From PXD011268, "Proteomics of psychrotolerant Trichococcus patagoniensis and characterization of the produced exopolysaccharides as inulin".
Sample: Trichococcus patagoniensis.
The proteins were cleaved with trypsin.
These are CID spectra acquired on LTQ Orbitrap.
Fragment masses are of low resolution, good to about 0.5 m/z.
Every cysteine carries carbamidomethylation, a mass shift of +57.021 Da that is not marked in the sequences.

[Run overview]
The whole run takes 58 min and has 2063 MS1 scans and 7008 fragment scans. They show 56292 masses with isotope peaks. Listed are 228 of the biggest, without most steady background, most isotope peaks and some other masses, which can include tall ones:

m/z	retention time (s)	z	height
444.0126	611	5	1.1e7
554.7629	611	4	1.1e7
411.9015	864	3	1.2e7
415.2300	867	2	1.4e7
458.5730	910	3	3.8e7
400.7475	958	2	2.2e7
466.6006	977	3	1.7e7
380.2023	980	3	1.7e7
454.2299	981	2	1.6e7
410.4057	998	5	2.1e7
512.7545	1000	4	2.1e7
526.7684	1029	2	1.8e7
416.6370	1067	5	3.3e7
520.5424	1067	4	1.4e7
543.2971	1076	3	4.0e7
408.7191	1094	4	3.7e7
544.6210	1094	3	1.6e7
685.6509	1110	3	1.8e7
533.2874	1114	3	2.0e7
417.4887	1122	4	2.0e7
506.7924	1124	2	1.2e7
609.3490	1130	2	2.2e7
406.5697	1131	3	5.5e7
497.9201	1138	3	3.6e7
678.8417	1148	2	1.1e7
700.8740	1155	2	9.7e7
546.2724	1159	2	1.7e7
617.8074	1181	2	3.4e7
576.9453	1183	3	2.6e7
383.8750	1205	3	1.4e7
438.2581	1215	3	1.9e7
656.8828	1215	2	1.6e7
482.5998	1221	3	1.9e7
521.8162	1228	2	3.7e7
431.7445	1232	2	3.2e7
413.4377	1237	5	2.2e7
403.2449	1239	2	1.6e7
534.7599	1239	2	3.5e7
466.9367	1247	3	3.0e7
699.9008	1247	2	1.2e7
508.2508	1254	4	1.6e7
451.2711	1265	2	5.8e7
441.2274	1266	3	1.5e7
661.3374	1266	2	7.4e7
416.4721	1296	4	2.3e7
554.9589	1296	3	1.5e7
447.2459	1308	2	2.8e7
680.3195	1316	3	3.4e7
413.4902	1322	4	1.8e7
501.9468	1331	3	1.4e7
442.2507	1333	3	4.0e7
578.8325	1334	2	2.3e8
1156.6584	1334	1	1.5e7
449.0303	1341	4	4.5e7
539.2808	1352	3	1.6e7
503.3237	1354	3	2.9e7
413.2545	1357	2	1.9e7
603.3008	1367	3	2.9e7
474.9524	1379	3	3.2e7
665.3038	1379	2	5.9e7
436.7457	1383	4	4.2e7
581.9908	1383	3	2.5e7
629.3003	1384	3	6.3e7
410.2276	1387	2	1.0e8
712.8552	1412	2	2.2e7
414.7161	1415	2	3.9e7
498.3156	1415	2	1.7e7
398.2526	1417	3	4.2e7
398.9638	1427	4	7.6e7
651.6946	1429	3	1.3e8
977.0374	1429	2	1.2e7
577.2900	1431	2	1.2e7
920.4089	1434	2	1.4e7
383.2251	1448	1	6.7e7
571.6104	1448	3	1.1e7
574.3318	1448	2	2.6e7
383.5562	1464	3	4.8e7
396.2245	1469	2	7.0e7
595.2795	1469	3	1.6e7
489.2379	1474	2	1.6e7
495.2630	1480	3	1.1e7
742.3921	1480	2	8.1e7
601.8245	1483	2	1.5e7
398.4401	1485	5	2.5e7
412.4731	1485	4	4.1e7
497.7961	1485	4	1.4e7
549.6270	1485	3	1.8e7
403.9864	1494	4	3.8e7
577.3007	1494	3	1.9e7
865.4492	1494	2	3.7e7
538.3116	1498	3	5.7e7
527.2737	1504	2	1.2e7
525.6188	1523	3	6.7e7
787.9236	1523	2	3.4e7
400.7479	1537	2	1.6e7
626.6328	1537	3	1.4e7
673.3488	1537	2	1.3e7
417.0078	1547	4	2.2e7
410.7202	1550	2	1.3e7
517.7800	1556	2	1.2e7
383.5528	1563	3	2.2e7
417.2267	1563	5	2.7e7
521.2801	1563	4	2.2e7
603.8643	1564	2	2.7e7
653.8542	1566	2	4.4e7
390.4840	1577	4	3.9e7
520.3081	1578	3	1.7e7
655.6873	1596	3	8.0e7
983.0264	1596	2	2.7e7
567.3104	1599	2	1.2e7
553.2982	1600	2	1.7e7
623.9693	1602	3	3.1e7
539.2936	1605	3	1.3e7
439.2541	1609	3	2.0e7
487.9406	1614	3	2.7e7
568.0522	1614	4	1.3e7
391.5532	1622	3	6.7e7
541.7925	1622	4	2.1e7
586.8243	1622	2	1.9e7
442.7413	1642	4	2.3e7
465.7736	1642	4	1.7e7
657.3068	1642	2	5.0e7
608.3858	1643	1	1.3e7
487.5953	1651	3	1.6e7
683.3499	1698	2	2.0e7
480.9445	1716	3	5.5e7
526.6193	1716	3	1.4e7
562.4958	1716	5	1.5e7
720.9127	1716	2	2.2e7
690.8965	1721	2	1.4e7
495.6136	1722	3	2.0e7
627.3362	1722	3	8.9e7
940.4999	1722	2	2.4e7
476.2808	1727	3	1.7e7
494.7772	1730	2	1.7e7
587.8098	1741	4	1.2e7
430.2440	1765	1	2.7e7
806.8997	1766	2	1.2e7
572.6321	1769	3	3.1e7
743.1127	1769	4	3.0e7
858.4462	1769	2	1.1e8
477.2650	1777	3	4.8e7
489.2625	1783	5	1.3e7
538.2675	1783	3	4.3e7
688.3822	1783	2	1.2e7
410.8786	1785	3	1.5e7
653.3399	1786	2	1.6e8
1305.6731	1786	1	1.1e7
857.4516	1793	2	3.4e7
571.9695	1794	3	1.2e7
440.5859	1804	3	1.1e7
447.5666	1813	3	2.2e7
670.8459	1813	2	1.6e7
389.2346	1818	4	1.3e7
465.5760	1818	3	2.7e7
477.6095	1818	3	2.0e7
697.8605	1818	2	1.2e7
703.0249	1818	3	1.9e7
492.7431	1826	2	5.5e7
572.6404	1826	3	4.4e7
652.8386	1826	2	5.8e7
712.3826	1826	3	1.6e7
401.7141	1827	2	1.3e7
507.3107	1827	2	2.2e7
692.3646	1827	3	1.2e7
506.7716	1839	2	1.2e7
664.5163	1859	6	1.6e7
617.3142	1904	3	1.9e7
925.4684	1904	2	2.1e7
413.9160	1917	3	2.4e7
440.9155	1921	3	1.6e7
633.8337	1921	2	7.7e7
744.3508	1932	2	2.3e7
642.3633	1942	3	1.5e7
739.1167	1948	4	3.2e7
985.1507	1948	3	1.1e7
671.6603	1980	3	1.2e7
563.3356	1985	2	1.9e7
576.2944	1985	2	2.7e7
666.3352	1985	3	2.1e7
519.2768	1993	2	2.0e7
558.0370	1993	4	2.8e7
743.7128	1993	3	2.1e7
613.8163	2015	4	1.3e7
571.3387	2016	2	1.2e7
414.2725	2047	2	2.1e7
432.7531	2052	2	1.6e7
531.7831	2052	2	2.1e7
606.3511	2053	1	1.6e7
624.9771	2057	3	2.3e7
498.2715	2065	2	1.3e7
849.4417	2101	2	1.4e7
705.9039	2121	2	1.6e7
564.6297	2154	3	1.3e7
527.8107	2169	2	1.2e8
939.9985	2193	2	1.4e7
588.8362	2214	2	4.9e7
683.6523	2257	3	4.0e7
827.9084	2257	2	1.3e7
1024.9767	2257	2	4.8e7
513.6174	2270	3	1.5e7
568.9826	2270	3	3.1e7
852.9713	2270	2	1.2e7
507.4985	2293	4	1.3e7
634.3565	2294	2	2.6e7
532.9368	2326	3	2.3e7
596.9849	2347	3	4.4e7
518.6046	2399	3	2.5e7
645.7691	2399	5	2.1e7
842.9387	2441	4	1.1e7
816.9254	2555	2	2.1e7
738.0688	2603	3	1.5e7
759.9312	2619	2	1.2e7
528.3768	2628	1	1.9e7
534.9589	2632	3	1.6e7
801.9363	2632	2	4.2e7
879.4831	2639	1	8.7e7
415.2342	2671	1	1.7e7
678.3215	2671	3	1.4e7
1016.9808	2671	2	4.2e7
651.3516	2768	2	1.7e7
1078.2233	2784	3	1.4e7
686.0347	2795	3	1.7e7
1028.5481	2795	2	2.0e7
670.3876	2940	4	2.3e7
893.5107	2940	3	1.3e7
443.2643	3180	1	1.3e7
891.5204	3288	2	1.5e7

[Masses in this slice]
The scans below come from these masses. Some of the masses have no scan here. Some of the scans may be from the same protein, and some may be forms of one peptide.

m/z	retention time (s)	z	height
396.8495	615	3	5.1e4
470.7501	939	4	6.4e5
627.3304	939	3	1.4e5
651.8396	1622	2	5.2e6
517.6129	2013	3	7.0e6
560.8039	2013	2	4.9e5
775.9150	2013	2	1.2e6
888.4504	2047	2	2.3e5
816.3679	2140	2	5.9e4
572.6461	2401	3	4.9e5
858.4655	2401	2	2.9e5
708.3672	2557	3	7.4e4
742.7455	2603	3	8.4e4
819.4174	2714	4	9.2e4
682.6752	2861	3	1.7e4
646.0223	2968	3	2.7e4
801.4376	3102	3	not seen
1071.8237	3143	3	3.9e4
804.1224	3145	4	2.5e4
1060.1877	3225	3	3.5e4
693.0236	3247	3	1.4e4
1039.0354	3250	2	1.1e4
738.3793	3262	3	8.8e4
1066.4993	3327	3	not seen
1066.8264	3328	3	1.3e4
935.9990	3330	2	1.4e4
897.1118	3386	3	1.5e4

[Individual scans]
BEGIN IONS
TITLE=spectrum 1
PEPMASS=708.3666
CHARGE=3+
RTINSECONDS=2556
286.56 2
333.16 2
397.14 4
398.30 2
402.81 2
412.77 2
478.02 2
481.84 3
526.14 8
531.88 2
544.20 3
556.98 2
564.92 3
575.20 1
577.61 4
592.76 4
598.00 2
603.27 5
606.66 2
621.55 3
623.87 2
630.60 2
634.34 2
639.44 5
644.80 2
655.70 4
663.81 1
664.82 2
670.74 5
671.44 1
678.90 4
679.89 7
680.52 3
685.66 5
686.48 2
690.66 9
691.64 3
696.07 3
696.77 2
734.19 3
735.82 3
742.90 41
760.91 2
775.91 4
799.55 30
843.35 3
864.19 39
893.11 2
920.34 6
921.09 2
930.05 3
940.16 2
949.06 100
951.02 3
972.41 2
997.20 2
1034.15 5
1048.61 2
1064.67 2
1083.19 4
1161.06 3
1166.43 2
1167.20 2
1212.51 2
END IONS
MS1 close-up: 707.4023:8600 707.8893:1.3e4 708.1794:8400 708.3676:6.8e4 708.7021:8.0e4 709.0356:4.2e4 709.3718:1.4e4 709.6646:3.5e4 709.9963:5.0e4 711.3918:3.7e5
Ion assignments: y5 at 603.27 | y11^2 at 678.90 | y13^2 +GA at 742.90 | y14^2 +L at 799.55 | y15^2 +E at 864.19 | y16^2 +L at 920.34 | y17^2 +G at 949.06 | b4 at 397.14 | b5 +E at 526.14 | b6 +L at 639.44
Top candidate: IIGLELGADDYMTKPFSPR
Estimated confidence: very strong, 99%
From: Two-component system alkaline phosphatase synthesis response regulator PhoP (C8U37_106155, A0A2T5IMG0)

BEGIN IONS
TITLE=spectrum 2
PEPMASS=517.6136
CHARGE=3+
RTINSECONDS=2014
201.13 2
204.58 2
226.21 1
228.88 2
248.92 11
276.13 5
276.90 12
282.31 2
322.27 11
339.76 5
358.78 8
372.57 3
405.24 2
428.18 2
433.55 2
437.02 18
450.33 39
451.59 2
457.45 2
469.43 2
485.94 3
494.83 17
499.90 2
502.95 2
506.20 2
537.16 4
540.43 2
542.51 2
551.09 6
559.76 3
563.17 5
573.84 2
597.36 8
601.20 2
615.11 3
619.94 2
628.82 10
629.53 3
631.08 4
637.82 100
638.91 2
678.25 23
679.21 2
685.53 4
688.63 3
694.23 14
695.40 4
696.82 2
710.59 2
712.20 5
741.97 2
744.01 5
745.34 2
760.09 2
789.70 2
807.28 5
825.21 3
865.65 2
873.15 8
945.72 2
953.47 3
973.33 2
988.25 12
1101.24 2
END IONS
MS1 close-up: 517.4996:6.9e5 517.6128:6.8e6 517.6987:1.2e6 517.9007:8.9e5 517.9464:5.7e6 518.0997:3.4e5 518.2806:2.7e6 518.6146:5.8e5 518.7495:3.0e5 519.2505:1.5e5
Ion assignments: y2 +FR at 322.27 | y3 +Q at 450.33 | y4 +I at 563.17 | y5 +D at 678.25 | y6 +E at 807.28 | y9^2 +PEL at 573.84 | y10^2 +K at 637.82 | y11^2 +I at 694.23 | b2 +YI at 276.90 | b5 +KPE at 631.08 | b6^2 +L at 372.57 | b7 +E at 873.15 | b7^2 at 437.02 | b8 +D at 988.25 | b8^2 at 494.83 | b9 +I at 1101.24 | b9^2 at 551.09 | b10^2 +Q at 615.11 | b11^2 +F at 688.63 | y10-H2O^2 at 628.82 | a2 at 248.92 | y5 iso1 at 679.21
Top candidate: YIKPELEDIQFR
Estimated confidence: very strong, 99%
From: Membrane protein insertase YidC (yidC, A0A2T5ILF0)

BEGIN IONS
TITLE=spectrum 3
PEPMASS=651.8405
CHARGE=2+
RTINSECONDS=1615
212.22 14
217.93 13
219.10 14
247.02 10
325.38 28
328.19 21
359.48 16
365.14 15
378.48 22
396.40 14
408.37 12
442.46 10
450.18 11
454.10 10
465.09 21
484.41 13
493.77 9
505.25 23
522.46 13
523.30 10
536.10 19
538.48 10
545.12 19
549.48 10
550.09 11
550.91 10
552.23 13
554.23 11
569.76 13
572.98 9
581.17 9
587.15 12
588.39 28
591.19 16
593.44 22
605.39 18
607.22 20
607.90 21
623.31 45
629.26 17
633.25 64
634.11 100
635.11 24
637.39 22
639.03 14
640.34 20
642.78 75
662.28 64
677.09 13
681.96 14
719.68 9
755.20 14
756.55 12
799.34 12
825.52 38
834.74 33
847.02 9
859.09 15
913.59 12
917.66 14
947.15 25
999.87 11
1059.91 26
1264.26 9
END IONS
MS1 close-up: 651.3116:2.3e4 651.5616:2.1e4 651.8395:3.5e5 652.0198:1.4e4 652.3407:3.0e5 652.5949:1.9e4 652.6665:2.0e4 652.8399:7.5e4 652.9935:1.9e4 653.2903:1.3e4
Ion assignments: nothing assigned
Top candidate: unassigned

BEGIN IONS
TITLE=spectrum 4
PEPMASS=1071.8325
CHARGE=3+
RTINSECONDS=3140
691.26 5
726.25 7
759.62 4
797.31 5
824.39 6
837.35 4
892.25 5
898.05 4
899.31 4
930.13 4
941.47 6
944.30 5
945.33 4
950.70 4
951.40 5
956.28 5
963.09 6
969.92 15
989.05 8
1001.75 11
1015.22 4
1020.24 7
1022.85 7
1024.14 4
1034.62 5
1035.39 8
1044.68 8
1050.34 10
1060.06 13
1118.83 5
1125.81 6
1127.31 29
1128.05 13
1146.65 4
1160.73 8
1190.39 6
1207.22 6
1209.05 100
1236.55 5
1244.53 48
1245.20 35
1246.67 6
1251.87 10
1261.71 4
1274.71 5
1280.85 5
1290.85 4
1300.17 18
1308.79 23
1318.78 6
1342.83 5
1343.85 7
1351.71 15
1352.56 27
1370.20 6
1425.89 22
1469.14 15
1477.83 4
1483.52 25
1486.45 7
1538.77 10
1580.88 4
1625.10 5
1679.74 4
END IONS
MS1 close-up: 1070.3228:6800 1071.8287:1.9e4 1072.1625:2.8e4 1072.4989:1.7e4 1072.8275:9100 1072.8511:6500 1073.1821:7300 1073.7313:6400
Ion assignments: y12 at 1318.78 | y17^2 at 969.92 | y18^2 +E at 1034.62 | y20^2 +DA at 1127.31 | y21^2 +Y at 1209.05 | y22^2 +A at 1244.53 | y23^2 +Q at 1308.79 | y24^2 +S at 1352.56 | y25^2 +M[+15.9949] at 1425.89 | y26^2 +D at 1483.52 | b6 at 726.25 | b7 +A at 797.31 | b26^2 at 1477.83 | y10-H2O at 1044.68
Top candidate: FTDM[+15.9949]SQAYDAEYQETVKQVASEMGLDLK
Estimated confidence: very strong, 99%
From: Purine nucleoside phosphorylase (C8U37_10758, A0A2T5ILJ2)

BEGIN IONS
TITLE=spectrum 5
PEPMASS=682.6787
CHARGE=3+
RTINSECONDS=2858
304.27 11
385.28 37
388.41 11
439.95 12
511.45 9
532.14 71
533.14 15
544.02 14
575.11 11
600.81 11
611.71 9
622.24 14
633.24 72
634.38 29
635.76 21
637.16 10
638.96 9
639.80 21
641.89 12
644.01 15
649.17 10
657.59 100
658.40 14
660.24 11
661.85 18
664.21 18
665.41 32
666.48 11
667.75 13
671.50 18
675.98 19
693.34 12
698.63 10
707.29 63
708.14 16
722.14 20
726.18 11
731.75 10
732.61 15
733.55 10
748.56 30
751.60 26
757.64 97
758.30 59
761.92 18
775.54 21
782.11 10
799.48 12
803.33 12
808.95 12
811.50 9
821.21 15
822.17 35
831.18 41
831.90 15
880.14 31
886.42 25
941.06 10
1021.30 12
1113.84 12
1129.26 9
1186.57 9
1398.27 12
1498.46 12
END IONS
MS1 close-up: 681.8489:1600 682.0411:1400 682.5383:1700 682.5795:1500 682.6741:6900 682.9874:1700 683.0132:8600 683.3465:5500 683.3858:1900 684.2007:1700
Ion assignments: y3 +PIR at 385.28 | y4 +F at 532.14 | y5 +T at 633.24 | y7 +AV at 803.33 | y12^2 at 661.85 | y13^2 +E at 726.18 | b10^2 at 622.24 | b11^2 +A at 657.59 | b12^2 +V at 707.29 | b13^2 +T at 757.64 | b14^2 +F at 831.18 | b15^2 +P at 880.14 | y16-H2O^2 at 941.06 | y4 iso1 at 533.14 | y5 iso1 at 634.38
Top candidate: FHFYEGYGLEAVTFPIR
Estimated confidence: very strong, 99%
From: Purine nucleoside phosphorylase (C8U37_10758, A0A2T5ILJ2)

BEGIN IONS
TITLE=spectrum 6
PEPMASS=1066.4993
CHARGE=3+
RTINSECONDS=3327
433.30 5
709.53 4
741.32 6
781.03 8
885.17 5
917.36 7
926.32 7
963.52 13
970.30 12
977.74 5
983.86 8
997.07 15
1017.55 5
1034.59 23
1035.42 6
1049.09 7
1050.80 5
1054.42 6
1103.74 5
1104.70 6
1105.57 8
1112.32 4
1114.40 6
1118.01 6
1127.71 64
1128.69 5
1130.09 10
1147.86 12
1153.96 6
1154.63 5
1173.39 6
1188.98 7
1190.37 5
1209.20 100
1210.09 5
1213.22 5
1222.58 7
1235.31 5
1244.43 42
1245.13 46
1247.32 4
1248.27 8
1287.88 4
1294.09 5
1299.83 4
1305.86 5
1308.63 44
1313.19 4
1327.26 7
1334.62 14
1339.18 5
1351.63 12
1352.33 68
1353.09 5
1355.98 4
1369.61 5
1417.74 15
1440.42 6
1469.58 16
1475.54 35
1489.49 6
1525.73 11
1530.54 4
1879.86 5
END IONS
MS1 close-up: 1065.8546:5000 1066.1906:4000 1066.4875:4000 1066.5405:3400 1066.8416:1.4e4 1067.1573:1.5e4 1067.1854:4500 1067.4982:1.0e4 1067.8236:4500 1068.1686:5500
Against scan 4, the neutral mass is about 16.00 Da lighter. Recurring here: scan 4's y17^2, y18^2, y20^2, y21^2, y22^2, y23^2 and y24^2. Moved by the same mass, divided by the ion's charge: scan 4's b7 to 781.03, b26^2 to 1469.58, y26^2 to 1475.54.
Ion assignments: y9 at 963.52 | y11 +QV at 1190.37 | y17^2 at 970.30 | y18^2 +E at 1034.59 | y20^2 +DA at 1127.71 | y21^2 +Y at 1209.20 | y22^2 +A at 1244.43 | y23^2 +Q at 1308.63 | y24^2 +S at 1352.33 | y26^2 +DM at 1475.54 | y26^3 at 983.86 | y27^2 +T at 1525.73 | y27^3 at 1017.55 | b7 at 781.03 | b10 +YDA at 1130.09 | b19^2 at 1118.01 | b23^2 at 1327.26 | b26^2 +GLD at 1469.58 | y11-NH3 at 1173.39 | b8-H2O at 926.32 | b10-H2O at 1112.32 | y13 or y25^2 at 1417.74
Top candidate: FTDMSQAYDAEYQETVKQVASEMGLDLK
Estimated confidence: very strong, 99%
From: Purine nucleoside phosphorylase (C8U37_10758, A0A2T5ILJ2)

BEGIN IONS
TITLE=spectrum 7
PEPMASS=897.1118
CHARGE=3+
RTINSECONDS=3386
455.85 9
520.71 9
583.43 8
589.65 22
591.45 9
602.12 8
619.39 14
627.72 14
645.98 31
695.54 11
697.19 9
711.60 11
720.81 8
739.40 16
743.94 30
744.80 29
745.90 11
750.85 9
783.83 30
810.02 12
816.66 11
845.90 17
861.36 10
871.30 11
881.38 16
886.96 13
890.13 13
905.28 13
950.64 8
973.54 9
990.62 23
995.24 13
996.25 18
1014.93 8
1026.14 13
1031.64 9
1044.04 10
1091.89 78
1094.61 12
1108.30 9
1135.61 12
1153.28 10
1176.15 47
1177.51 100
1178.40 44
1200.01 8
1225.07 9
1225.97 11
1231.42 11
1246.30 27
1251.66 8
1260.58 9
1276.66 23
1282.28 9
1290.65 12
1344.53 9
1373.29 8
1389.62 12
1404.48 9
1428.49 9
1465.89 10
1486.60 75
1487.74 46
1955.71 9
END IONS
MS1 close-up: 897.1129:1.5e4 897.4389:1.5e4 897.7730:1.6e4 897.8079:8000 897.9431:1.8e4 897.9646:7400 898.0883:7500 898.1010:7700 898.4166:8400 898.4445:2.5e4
Ion assignments: nothing assigned
Top candidate: no confident match

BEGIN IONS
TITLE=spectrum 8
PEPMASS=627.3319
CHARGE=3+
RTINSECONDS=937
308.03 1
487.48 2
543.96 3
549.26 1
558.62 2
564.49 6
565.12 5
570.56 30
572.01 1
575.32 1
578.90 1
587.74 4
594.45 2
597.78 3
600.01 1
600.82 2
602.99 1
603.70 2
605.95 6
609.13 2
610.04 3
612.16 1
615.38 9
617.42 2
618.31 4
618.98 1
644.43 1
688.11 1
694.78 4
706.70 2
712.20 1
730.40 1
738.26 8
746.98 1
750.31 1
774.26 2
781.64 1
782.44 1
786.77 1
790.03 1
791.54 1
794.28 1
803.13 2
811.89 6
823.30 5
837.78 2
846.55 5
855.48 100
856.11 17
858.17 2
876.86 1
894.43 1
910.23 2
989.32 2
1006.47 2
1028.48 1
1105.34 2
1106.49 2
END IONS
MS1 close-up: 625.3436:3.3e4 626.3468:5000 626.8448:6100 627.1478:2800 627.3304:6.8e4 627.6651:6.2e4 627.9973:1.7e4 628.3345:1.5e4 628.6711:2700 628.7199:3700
Ion assignments: y10^2 at 587.74 | y12^2 +TL at 694.78 | y14^2 +M[+15.9949]S at 811.89 | y15^2 +S at 855.48 | y15^3 at 570.56 | y15-H2O^2 at 846.55
Top candidate: AVSM[+15.9949]STLSNKDVENIKK
Estimated confidence: very strong, 99%
From: Ribosome biogenesis GTPase A (C8U37_10814, A0A2T5IKU9)

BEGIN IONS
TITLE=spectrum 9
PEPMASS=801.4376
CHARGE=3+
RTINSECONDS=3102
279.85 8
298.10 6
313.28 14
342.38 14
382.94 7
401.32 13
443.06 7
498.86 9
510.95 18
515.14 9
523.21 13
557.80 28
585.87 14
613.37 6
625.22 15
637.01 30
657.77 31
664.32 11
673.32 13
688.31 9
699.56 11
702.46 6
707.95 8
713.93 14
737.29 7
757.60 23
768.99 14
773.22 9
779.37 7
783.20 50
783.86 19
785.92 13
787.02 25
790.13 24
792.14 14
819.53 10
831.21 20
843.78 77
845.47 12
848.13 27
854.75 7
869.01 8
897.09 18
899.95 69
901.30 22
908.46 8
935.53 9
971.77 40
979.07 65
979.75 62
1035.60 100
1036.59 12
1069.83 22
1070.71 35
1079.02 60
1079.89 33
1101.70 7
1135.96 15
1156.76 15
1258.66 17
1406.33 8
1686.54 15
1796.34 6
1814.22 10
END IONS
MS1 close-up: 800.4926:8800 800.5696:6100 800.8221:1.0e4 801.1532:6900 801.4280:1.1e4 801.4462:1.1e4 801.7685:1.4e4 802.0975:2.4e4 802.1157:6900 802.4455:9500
Ion assignments: y6 at 699.56 | y12^2 at 673.32 | y14^2 +NL at 787.02 | y15^2 +L at 843.78 | y17^2 +AI at 935.53 | y18^2 +S at 979.07 | y19^2 +I at 1035.60 | y20^2 +S at 1079.02 | y21^2 +N at 1135.96 | y12-H2O^2 at 664.32 | b5-H2O at 515.14 | b14-H2O^2 at 757.60 | y16^2 or b17-H2O^2 at 899.95
Top candidate: MNSISAILNLTEDETALKPLTK
Estimated confidence: strong, 90%
From: Glucose-1-phosphate adenylyltransferase (C8U37_105120, A0A2T5IN24)

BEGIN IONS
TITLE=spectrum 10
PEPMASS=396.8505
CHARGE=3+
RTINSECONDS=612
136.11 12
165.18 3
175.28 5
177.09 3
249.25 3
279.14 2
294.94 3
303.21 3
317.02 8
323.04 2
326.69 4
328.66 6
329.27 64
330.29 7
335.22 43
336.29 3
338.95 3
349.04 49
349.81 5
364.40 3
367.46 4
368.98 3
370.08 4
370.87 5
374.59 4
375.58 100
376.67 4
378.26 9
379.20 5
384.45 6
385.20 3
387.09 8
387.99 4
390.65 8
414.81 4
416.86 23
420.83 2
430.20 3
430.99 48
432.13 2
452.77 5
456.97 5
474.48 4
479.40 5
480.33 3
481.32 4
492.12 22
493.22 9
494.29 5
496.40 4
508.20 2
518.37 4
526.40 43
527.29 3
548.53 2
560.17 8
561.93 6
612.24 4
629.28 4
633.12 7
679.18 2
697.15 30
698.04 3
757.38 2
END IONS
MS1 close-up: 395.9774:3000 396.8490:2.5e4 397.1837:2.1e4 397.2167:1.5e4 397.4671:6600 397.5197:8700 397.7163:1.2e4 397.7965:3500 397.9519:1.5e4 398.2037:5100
Ion assignments: y3 +PGR at 329.27 | y4 +Y at 492.12 | y5 +H at 629.28 | y6 +Q at 757.38 | y8^2 +FM[+15.9949] at 526.40 | b4 at 560.17 | b5 +H at 697.15 | b5^2 at 349.04 | b6^2 +Y at 430.99 | immonium Y at 136.11 | y4 iso1 at 493.22 | b5 iso1 at 698.04
Top candidate: HFM[+15.9949]QHYPGR
Estimated confidence: very strong, 99%
From: Ribosome biogenesis GTPase A (C8U37_10814, A0A2T5IKU9)

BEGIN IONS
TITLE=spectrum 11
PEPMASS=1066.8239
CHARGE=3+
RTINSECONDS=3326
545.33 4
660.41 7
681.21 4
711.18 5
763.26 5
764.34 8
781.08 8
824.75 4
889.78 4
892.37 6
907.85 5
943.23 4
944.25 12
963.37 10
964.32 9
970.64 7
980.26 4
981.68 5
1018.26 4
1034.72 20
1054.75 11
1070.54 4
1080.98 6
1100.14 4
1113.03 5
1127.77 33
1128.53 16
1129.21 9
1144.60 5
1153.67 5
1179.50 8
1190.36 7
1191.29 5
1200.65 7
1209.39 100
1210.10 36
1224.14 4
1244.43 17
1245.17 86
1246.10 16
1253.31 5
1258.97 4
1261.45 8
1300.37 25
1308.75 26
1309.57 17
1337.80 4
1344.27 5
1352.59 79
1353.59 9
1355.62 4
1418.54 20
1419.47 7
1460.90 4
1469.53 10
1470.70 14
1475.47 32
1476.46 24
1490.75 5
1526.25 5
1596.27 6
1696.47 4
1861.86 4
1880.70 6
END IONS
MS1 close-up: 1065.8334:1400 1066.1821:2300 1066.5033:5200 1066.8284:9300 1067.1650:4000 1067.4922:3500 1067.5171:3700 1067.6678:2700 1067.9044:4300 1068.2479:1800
Against scan 6, this peptide measures about 0.97 Da heavier. Recurring here: scan 6's y9, y17^2, y18^2, y20^2, y21^2, y23^2, y24^2 and y26^2.
Ion assignments: y5 at 545.33 | y8 +SEM at 892.37 | y9 +A at 963.37 | y12^2 +KQ[+0.9840]V at 660.41 | y13 +V at 1418.54 | y17^2 at 970.64 | y18^2 +E at 1034.72 | y19^2 +A at 1070.54 | y20^2 +D at 1127.77 | y21^2 +Y at 1209.39 | y22^2 +A at 1245.17 | y23^2 +Q at 1308.75 | y24^2 +S at 1352.59 | y26^2 +DM at 1475.47 | y27^2 +T at 1526.25 | b7 at 781.08 | b8 +Y at 944.25 | b7-H2O at 763.26 | y23-H2O^2 or y23-NH3^2 at 1300.37 | y13 iso1 at 1419.47
Top candidate: FTDMSQAYDAEYQETVKQ[+0.9840]VASEMGLDLK
Estimated confidence: weak, 55%
Lower-ranked matches: FTDMSQAYDAEYQ[+0.9840]ETVKQVASEMGLDLK - very weak, 30%; FTDMSQAYDAEYQETVKQVASEMGLDLK isolated at M+1 - very weak, 5%
From: Purine nucleoside phosphorylase (C8U37_10758, A0A2T5ILJ2)

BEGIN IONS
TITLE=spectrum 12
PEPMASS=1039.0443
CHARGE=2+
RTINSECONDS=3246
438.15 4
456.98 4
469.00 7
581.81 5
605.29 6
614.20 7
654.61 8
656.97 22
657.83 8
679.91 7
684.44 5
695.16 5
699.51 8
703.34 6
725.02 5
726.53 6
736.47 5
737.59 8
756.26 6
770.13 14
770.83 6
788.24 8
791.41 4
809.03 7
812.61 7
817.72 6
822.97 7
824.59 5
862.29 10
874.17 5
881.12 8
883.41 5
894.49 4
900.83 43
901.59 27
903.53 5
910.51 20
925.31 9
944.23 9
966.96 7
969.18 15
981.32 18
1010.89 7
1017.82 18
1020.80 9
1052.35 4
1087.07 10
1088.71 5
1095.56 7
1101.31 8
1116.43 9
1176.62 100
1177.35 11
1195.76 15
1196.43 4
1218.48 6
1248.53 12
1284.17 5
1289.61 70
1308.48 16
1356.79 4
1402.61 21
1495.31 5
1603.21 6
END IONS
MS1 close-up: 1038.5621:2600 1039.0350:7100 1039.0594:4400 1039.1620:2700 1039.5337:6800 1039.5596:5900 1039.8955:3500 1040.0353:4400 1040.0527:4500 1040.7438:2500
Ion assignments: y7 at 881.12 | y10 +PVV at 1176.62 | y11 +I at 1289.61 | y12 +I at 1402.61 | b8 at 788.24 | b12 at 1196.43 | b5-H2O at 469.00 | b7-H2O at 656.97 | b8-H2O at 770.13 | b9-H2O at 883.41 | b10-NH3 at 981.32 | b7-H2O iso1 at 657.83
Top candidate: TADQAGMIIPVVISVYEDR
Estimated confidence: strong, 90%
From: Large ribosomal subunit protein uL11 (rplK, A0A2T5IJA7)

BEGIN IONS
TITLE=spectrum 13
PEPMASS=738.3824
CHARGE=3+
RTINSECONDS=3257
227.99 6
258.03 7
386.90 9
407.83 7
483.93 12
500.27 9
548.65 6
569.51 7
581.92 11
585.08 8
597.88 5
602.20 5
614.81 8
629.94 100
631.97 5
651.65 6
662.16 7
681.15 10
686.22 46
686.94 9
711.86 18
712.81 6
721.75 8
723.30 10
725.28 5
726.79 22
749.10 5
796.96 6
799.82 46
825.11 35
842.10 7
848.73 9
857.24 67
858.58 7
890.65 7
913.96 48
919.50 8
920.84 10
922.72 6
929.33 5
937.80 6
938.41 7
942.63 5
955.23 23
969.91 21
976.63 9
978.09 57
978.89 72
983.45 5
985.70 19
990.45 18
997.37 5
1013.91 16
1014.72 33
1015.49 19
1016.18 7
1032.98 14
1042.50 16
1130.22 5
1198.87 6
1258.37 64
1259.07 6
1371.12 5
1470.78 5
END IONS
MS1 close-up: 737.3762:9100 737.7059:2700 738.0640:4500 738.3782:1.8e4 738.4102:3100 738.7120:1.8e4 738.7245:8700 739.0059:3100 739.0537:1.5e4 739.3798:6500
Ion assignments: y5 at 585.08 | y10 at 1258.37 | y10^2 at 629.94 | y11^2 +I at 686.22 | y13^2 +NL at 799.82 | y14^2 +D at 857.24 | y15^2 +I at 913.96 | y16^2 +E at 978.89 | y17^2 +A at 1013.91 | b2 +WA at 258.03 | b3 +E at 386.90 | b4 +I at 500.27 | b7 +DNL at 842.10 | b8 +I at 955.23 | b16^2 at 985.70 | y8-NH3 at 997.37 | b7-NH3 at 825.11 | b8-NH3 at 938.41 | y14-NH3^2 or y14-H2O^2 at 848.73 | y16-NH3^2 or y16-H2O^2 at 969.91
Top candidate: WAEIDNLIPFYEHLDIPK
Estimated confidence: very strong, 99%
From: Putative oxidoreductase (C8U37_105106, A0A2T5IN10)

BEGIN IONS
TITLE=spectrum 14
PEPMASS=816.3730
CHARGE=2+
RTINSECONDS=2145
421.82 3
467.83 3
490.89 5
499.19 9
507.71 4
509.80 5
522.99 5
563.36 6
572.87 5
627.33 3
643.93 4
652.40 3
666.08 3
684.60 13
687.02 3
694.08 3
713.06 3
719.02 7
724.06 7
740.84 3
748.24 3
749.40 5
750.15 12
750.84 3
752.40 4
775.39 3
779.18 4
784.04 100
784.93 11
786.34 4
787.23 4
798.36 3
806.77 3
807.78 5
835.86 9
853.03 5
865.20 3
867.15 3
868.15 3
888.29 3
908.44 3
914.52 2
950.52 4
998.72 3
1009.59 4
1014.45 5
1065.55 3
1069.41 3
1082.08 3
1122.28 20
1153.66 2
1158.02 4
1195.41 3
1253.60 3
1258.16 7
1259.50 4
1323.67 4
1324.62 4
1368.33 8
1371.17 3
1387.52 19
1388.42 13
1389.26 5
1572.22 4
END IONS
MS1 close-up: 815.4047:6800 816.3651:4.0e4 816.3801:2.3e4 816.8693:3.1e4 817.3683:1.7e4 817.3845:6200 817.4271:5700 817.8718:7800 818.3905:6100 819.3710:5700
Ion assignments: y4 at 509.80 | y6 +TI at 724.06 | y7 +E at 853.03 | b7 at 779.18 | b10 +ETI at 1122.28 | b12 +MD at 1368.33 | b12^2 at 684.60 | b13^2 +M at 750.15
Top candidate: ALDKSTYETIMDMN
Estimated confidence: very strong, 99%
From: Glutamyl aminopeptidase (C8U37_10145, A0A2T5IQW5)

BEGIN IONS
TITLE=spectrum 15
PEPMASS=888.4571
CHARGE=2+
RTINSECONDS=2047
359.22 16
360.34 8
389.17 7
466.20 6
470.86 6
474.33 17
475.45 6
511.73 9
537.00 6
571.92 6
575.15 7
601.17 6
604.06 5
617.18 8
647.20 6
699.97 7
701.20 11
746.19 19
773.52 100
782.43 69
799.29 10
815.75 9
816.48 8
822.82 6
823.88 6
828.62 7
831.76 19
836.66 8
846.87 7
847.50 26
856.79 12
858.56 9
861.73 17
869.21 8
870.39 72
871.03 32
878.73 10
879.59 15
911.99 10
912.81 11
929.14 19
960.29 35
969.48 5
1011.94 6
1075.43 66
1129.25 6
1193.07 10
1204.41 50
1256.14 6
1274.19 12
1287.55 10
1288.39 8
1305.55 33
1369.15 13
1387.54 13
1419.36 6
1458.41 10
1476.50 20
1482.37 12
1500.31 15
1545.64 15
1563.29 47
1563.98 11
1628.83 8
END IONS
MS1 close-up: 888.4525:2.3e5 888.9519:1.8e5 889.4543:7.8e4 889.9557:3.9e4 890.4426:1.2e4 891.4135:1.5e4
Ion assignments: y3 +IEK at 389.17 | y5 +DL at 617.18 | y6 +E at 746.19 | y7 +T at 847.50 | y8 +L at 960.29 | y9 +D at 1075.43 | y10 +E at 1204.41 | y11 +T at 1305.55 | y12 +N at 1419.36 | y13 +G at 1476.50 | y14 +S at 1563.29 | y14^2 at 782.43 | y15^2 +V at 831.76 | b5 at 470.86 | b6 +T at 571.92 | b7 +E at 701.20 | b9 +DL at 929.14 | b12 +TED at 1274.19 | b13 +L at 1387.54 | b14 +I at 1500.31 | y11-H2O at 1287.55 | y13-H2O at 1458.41 | y14-H2O at 1545.64 | y15-H2O^2 at 822.82 | b8-NH3 at 799.29 | b14-H2O at 1482.37 | prec-H2O^2 at 879.59 | y11-H2O iso1 at 1288.39
Top candidate: IVSGNTEDLTEDLIEK
Estimated confidence: very strong, 99%
From: Holliday junction branch migration complex subunit RuvB (ruvB, A0A2T5ILI0)

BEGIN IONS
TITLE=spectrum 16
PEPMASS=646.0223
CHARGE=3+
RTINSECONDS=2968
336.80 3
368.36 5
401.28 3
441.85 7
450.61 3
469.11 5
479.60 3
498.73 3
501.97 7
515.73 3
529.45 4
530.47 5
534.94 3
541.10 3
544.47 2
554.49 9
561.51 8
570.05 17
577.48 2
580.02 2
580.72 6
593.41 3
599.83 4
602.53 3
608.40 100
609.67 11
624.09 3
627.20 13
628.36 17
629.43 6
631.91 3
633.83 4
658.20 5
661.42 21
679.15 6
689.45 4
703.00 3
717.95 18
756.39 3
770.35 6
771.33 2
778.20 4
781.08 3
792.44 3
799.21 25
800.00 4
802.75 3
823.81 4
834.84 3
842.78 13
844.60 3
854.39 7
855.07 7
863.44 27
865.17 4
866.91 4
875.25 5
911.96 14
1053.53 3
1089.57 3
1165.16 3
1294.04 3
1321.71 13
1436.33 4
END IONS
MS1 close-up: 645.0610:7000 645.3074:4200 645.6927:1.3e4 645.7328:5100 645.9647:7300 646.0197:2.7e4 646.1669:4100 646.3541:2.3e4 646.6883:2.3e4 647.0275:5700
Ion assignments: y3 +LLR at 401.28 | y5 +EK at 658.20 | y7^2 +EL at 450.61 | y10 +YEE at 1321.71 | y10^2 at 661.42 | y11^2 +L at 717.95 | y12^2 +Y at 799.21 | y13^2 +Q at 863.44 | y14^2 +P at 911.96 | y14^3 at 608.40 | b4 at 501.97 | b6 +LY at 778.20 | y13-H2O^3 at 570.05
Top candidate: LPQYLYEEELEKLLR
Estimated confidence: very strong, 99%
From: Tyrosine recombinase XerC (xerC, A0A2T5IKV1)

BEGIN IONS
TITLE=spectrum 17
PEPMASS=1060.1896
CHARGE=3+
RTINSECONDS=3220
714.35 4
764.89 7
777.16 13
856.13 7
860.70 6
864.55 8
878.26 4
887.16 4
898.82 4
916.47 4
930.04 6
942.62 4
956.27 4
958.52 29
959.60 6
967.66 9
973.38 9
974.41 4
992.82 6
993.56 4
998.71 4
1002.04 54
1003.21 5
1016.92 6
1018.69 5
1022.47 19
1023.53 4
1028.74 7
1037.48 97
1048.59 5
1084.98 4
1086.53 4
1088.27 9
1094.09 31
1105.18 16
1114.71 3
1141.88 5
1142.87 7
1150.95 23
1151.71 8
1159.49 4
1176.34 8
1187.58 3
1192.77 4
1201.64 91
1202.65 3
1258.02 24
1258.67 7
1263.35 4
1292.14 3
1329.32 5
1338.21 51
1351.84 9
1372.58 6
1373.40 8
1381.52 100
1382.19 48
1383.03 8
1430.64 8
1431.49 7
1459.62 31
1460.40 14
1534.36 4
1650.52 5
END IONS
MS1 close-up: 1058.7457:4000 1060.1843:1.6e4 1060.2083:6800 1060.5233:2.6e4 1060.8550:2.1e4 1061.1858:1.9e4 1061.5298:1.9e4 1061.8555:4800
Ion assignments: y15^2 at 864.55 | y16^2 +M at 930.04 | y17^2 +G at 958.52 | y18^2 +S at 1002.04 | y19^2 +A at 1037.48 | y20^2 +L at 1094.09 | y21^2 +N at 1150.95 | y22^2 +T at 1201.64 | y23^2 +I at 1258.02 | y24^2 +C at 1338.21 | y25^2 +S at 1381.52 | y27^2 +GV at 1459.62 | y27^3 at 973.38 | y28^3 +F at 1022.47 | b7 at 777.16 | b8 +T at 878.26 | b10 +NL at 1105.18 | b11 +A at 1176.34 | b12 +S at 1263.35 | b16 at 1650.52 | b22^2 at 1187.58 | b10-NH3 at 1088.27 | y27-H2O^3 or y27-NH3^3 at 967.66
Top candidate: IFGVSCITNLASGMQATLNHEEVVETTTR
Estimated confidence: very strong, 99%
From: Purine nucleoside phosphorylase (C8U37_10758, A0A2T5ILJ2)

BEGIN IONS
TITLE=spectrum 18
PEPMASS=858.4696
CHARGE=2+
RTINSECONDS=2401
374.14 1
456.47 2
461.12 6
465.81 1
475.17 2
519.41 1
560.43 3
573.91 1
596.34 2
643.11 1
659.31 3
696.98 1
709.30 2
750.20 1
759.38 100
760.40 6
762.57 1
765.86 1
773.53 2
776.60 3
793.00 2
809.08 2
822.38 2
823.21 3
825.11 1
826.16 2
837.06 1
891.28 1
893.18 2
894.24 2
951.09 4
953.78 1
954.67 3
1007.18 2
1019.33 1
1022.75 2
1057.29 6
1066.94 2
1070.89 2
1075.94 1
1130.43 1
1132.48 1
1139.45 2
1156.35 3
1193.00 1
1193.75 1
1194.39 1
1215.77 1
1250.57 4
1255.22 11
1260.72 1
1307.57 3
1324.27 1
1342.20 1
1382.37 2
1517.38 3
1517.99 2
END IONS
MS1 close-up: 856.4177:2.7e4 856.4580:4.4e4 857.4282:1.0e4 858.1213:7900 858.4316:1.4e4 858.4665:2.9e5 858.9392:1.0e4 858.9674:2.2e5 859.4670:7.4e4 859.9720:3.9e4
Ion assignments: y4 at 461.12 | y6 +VV at 659.31 | y9 +NAY at 1007.18 | y11 +GW at 1250.57 | y12 +G at 1307.57 | y14 +PL at 1517.38 | y14^2 at 759.38 | y15^2 +V at 809.08 | b7 at 709.30 | b8 +N at 823.21 | b10 +AY at 1057.29 | b11 +V at 1156.35 | b12 +V at 1255.22 | b11-NH3 at 1139.45
Top candidate: VVPLGGWNAYVVSAQR
Estimated confidence: very strong, 99%
From: Glutamyl aminopeptidase (C8U37_10145, A0A2T5IQW5)

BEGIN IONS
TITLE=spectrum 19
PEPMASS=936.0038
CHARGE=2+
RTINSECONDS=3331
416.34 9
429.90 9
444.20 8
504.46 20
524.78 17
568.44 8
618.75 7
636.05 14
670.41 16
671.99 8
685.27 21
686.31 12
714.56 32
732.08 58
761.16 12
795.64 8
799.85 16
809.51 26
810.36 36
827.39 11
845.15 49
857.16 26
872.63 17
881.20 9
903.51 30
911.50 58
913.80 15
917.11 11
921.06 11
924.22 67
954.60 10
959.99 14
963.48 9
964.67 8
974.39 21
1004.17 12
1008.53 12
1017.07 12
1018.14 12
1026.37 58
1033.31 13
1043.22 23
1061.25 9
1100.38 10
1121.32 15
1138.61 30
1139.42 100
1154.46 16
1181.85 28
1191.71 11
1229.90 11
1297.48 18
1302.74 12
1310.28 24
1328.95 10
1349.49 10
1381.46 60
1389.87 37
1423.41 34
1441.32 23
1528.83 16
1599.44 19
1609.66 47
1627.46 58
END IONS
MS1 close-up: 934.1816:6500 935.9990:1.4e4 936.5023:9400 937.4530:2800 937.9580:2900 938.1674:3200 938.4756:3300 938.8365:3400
Ion assignments: y3 +WPK at 429.90 | y7 at 810.36 | y8 +T at 911.50 | y9 +D at 1026.37 | y10 +L at 1139.42 | y12 +EL at 1381.46 | y13 +F at 1528.83 | b7 at 732.08 | b8 +L at 845.15 | b10 +DT at 1061.25 | b14 at 1441.32 | b15 +W at 1627.46 | y10-H2O at 1121.32 | b10-H2O at 1043.22 | b13-H2O at 1310.28 | b14-H2O at 1423.41 | b15-H2O at 1609.66
Top candidate: IGGDFELLDTPGILWPK
Estimated confidence: very strong, 99%
From: Ribosome biogenesis GTPase A (C8U37_10814, A0A2T5IKU9)

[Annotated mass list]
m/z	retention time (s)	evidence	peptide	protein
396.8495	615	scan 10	HFM[+15.9949]QHYPGR	Ribosome biogenesis GTPase A (A0A2T5IKU9)
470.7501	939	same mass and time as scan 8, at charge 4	AVSM[+15.9949]STLSNKDVENIKK	Ribosome biogenesis GTPase A (A0A2T5IKU9)
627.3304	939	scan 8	AVSM[+15.9949]STLSNKDVENIKK	Ribosome biogenesis GTPase A (A0A2T5IKU9)
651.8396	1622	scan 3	not assigned	-
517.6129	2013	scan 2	YIKPELEDIQFR	yidC
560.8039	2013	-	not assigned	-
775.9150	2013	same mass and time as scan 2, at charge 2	YIKPELEDIQFR	yidC
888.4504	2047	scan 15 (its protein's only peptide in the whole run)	IVSGNTEDLTEDLIEK	ruvB (rests on one peptide)
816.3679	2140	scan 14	ALDKSTYETIMDMN	Glutamyl aminopeptidase (A0A2T5IQW5)
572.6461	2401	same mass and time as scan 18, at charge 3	VVPLGGWNAYVVSAQR	Glutamyl aminopeptidase (A0A2T5IQW5)
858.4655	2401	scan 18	VVPLGGWNAYVVSAQR	Glutamyl aminopeptidase (A0A2T5IQW5)
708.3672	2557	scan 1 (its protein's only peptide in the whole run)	IIGLELGADDYMTKPFSPR	Two-component system alkaline phosphatase synthesis response regulator PhoP (A0A2T5IMG0) (rests on one peptide)
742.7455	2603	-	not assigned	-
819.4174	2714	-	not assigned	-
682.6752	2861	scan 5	FHFYEGYGLEAVTFPIR	Purine nucleoside phosphorylase (A0A2T5ILJ2)
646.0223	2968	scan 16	LPQYLYEEELEKLLR	xerC
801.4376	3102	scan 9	MNSISAILNLTEDETALKPLTK	Glucose-1-phosphate adenylyltransferase (A0A2T5IN24)
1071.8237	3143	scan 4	FTDM[+15.9949]SQAYDAEYQETVKQVASEMGLDLK	Purine nucleoside phosphorylase (A0A2T5ILJ2)
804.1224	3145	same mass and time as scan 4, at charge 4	FTDM[+15.9949]SQAYDAEYQETVKQVASEMGLDLK	Purine nucleoside phosphorylase (A0A2T5ILJ2)
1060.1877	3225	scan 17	IFGVSCITNLASGMQATLNHEEVVETTTR	Purine nucleoside phosphorylase (A0A2T5ILJ2)
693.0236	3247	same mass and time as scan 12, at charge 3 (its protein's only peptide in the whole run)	TADQAGMIIPVVISVYEDR	rplK (rests on one peptide)
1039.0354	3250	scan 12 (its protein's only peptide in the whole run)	TADQAGMIIPVVISVYEDR	rplK (rests on one peptide)
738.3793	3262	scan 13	WAEIDNLIPFYEHLDIPK	Putative oxidoreductase (A0A2T5IN10)
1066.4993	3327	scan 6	FTDMSQAYDAEYQETVKQVASEMGLDLK	Purine nucleoside phosphorylase (A0A2T5ILJ2)
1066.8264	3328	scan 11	FTDMSQAYDAEYQETVKQ[+0.9840]VASEMGLDLK (modification uncertain)	Purine nucleoside phosphorylase (A0A2T5ILJ2)
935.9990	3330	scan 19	IGGDFELLDTPGILWPK	Ribosome biogenesis GTPase A (A0A2T5IKU9)
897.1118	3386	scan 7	not assigned	-

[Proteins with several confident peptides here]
- Scans 4, 5, 6, 11 and 17: 3 peptides of Purine nucleoside phosphorylase (C8U37_10758, A0A2T5ILJ2). These scans cover residues 83-99, 154-181 and 228-256 of its 272 residues.
- Scans 8, 10 and 19: 3 peptides of Ribosome biogenesis GTPase A (C8U37_10814, A0A2T5IKU9). These scans cover residues 84-100, 165-181 and 214-222 of its 292 residues.
- Scans 14 and 18: 2 peptides of Glutamyl aminopeptidase (C8U37_10145, A0A2T5IQW5). These scans cover residues 86-101 and 345-358 of its 358 residues.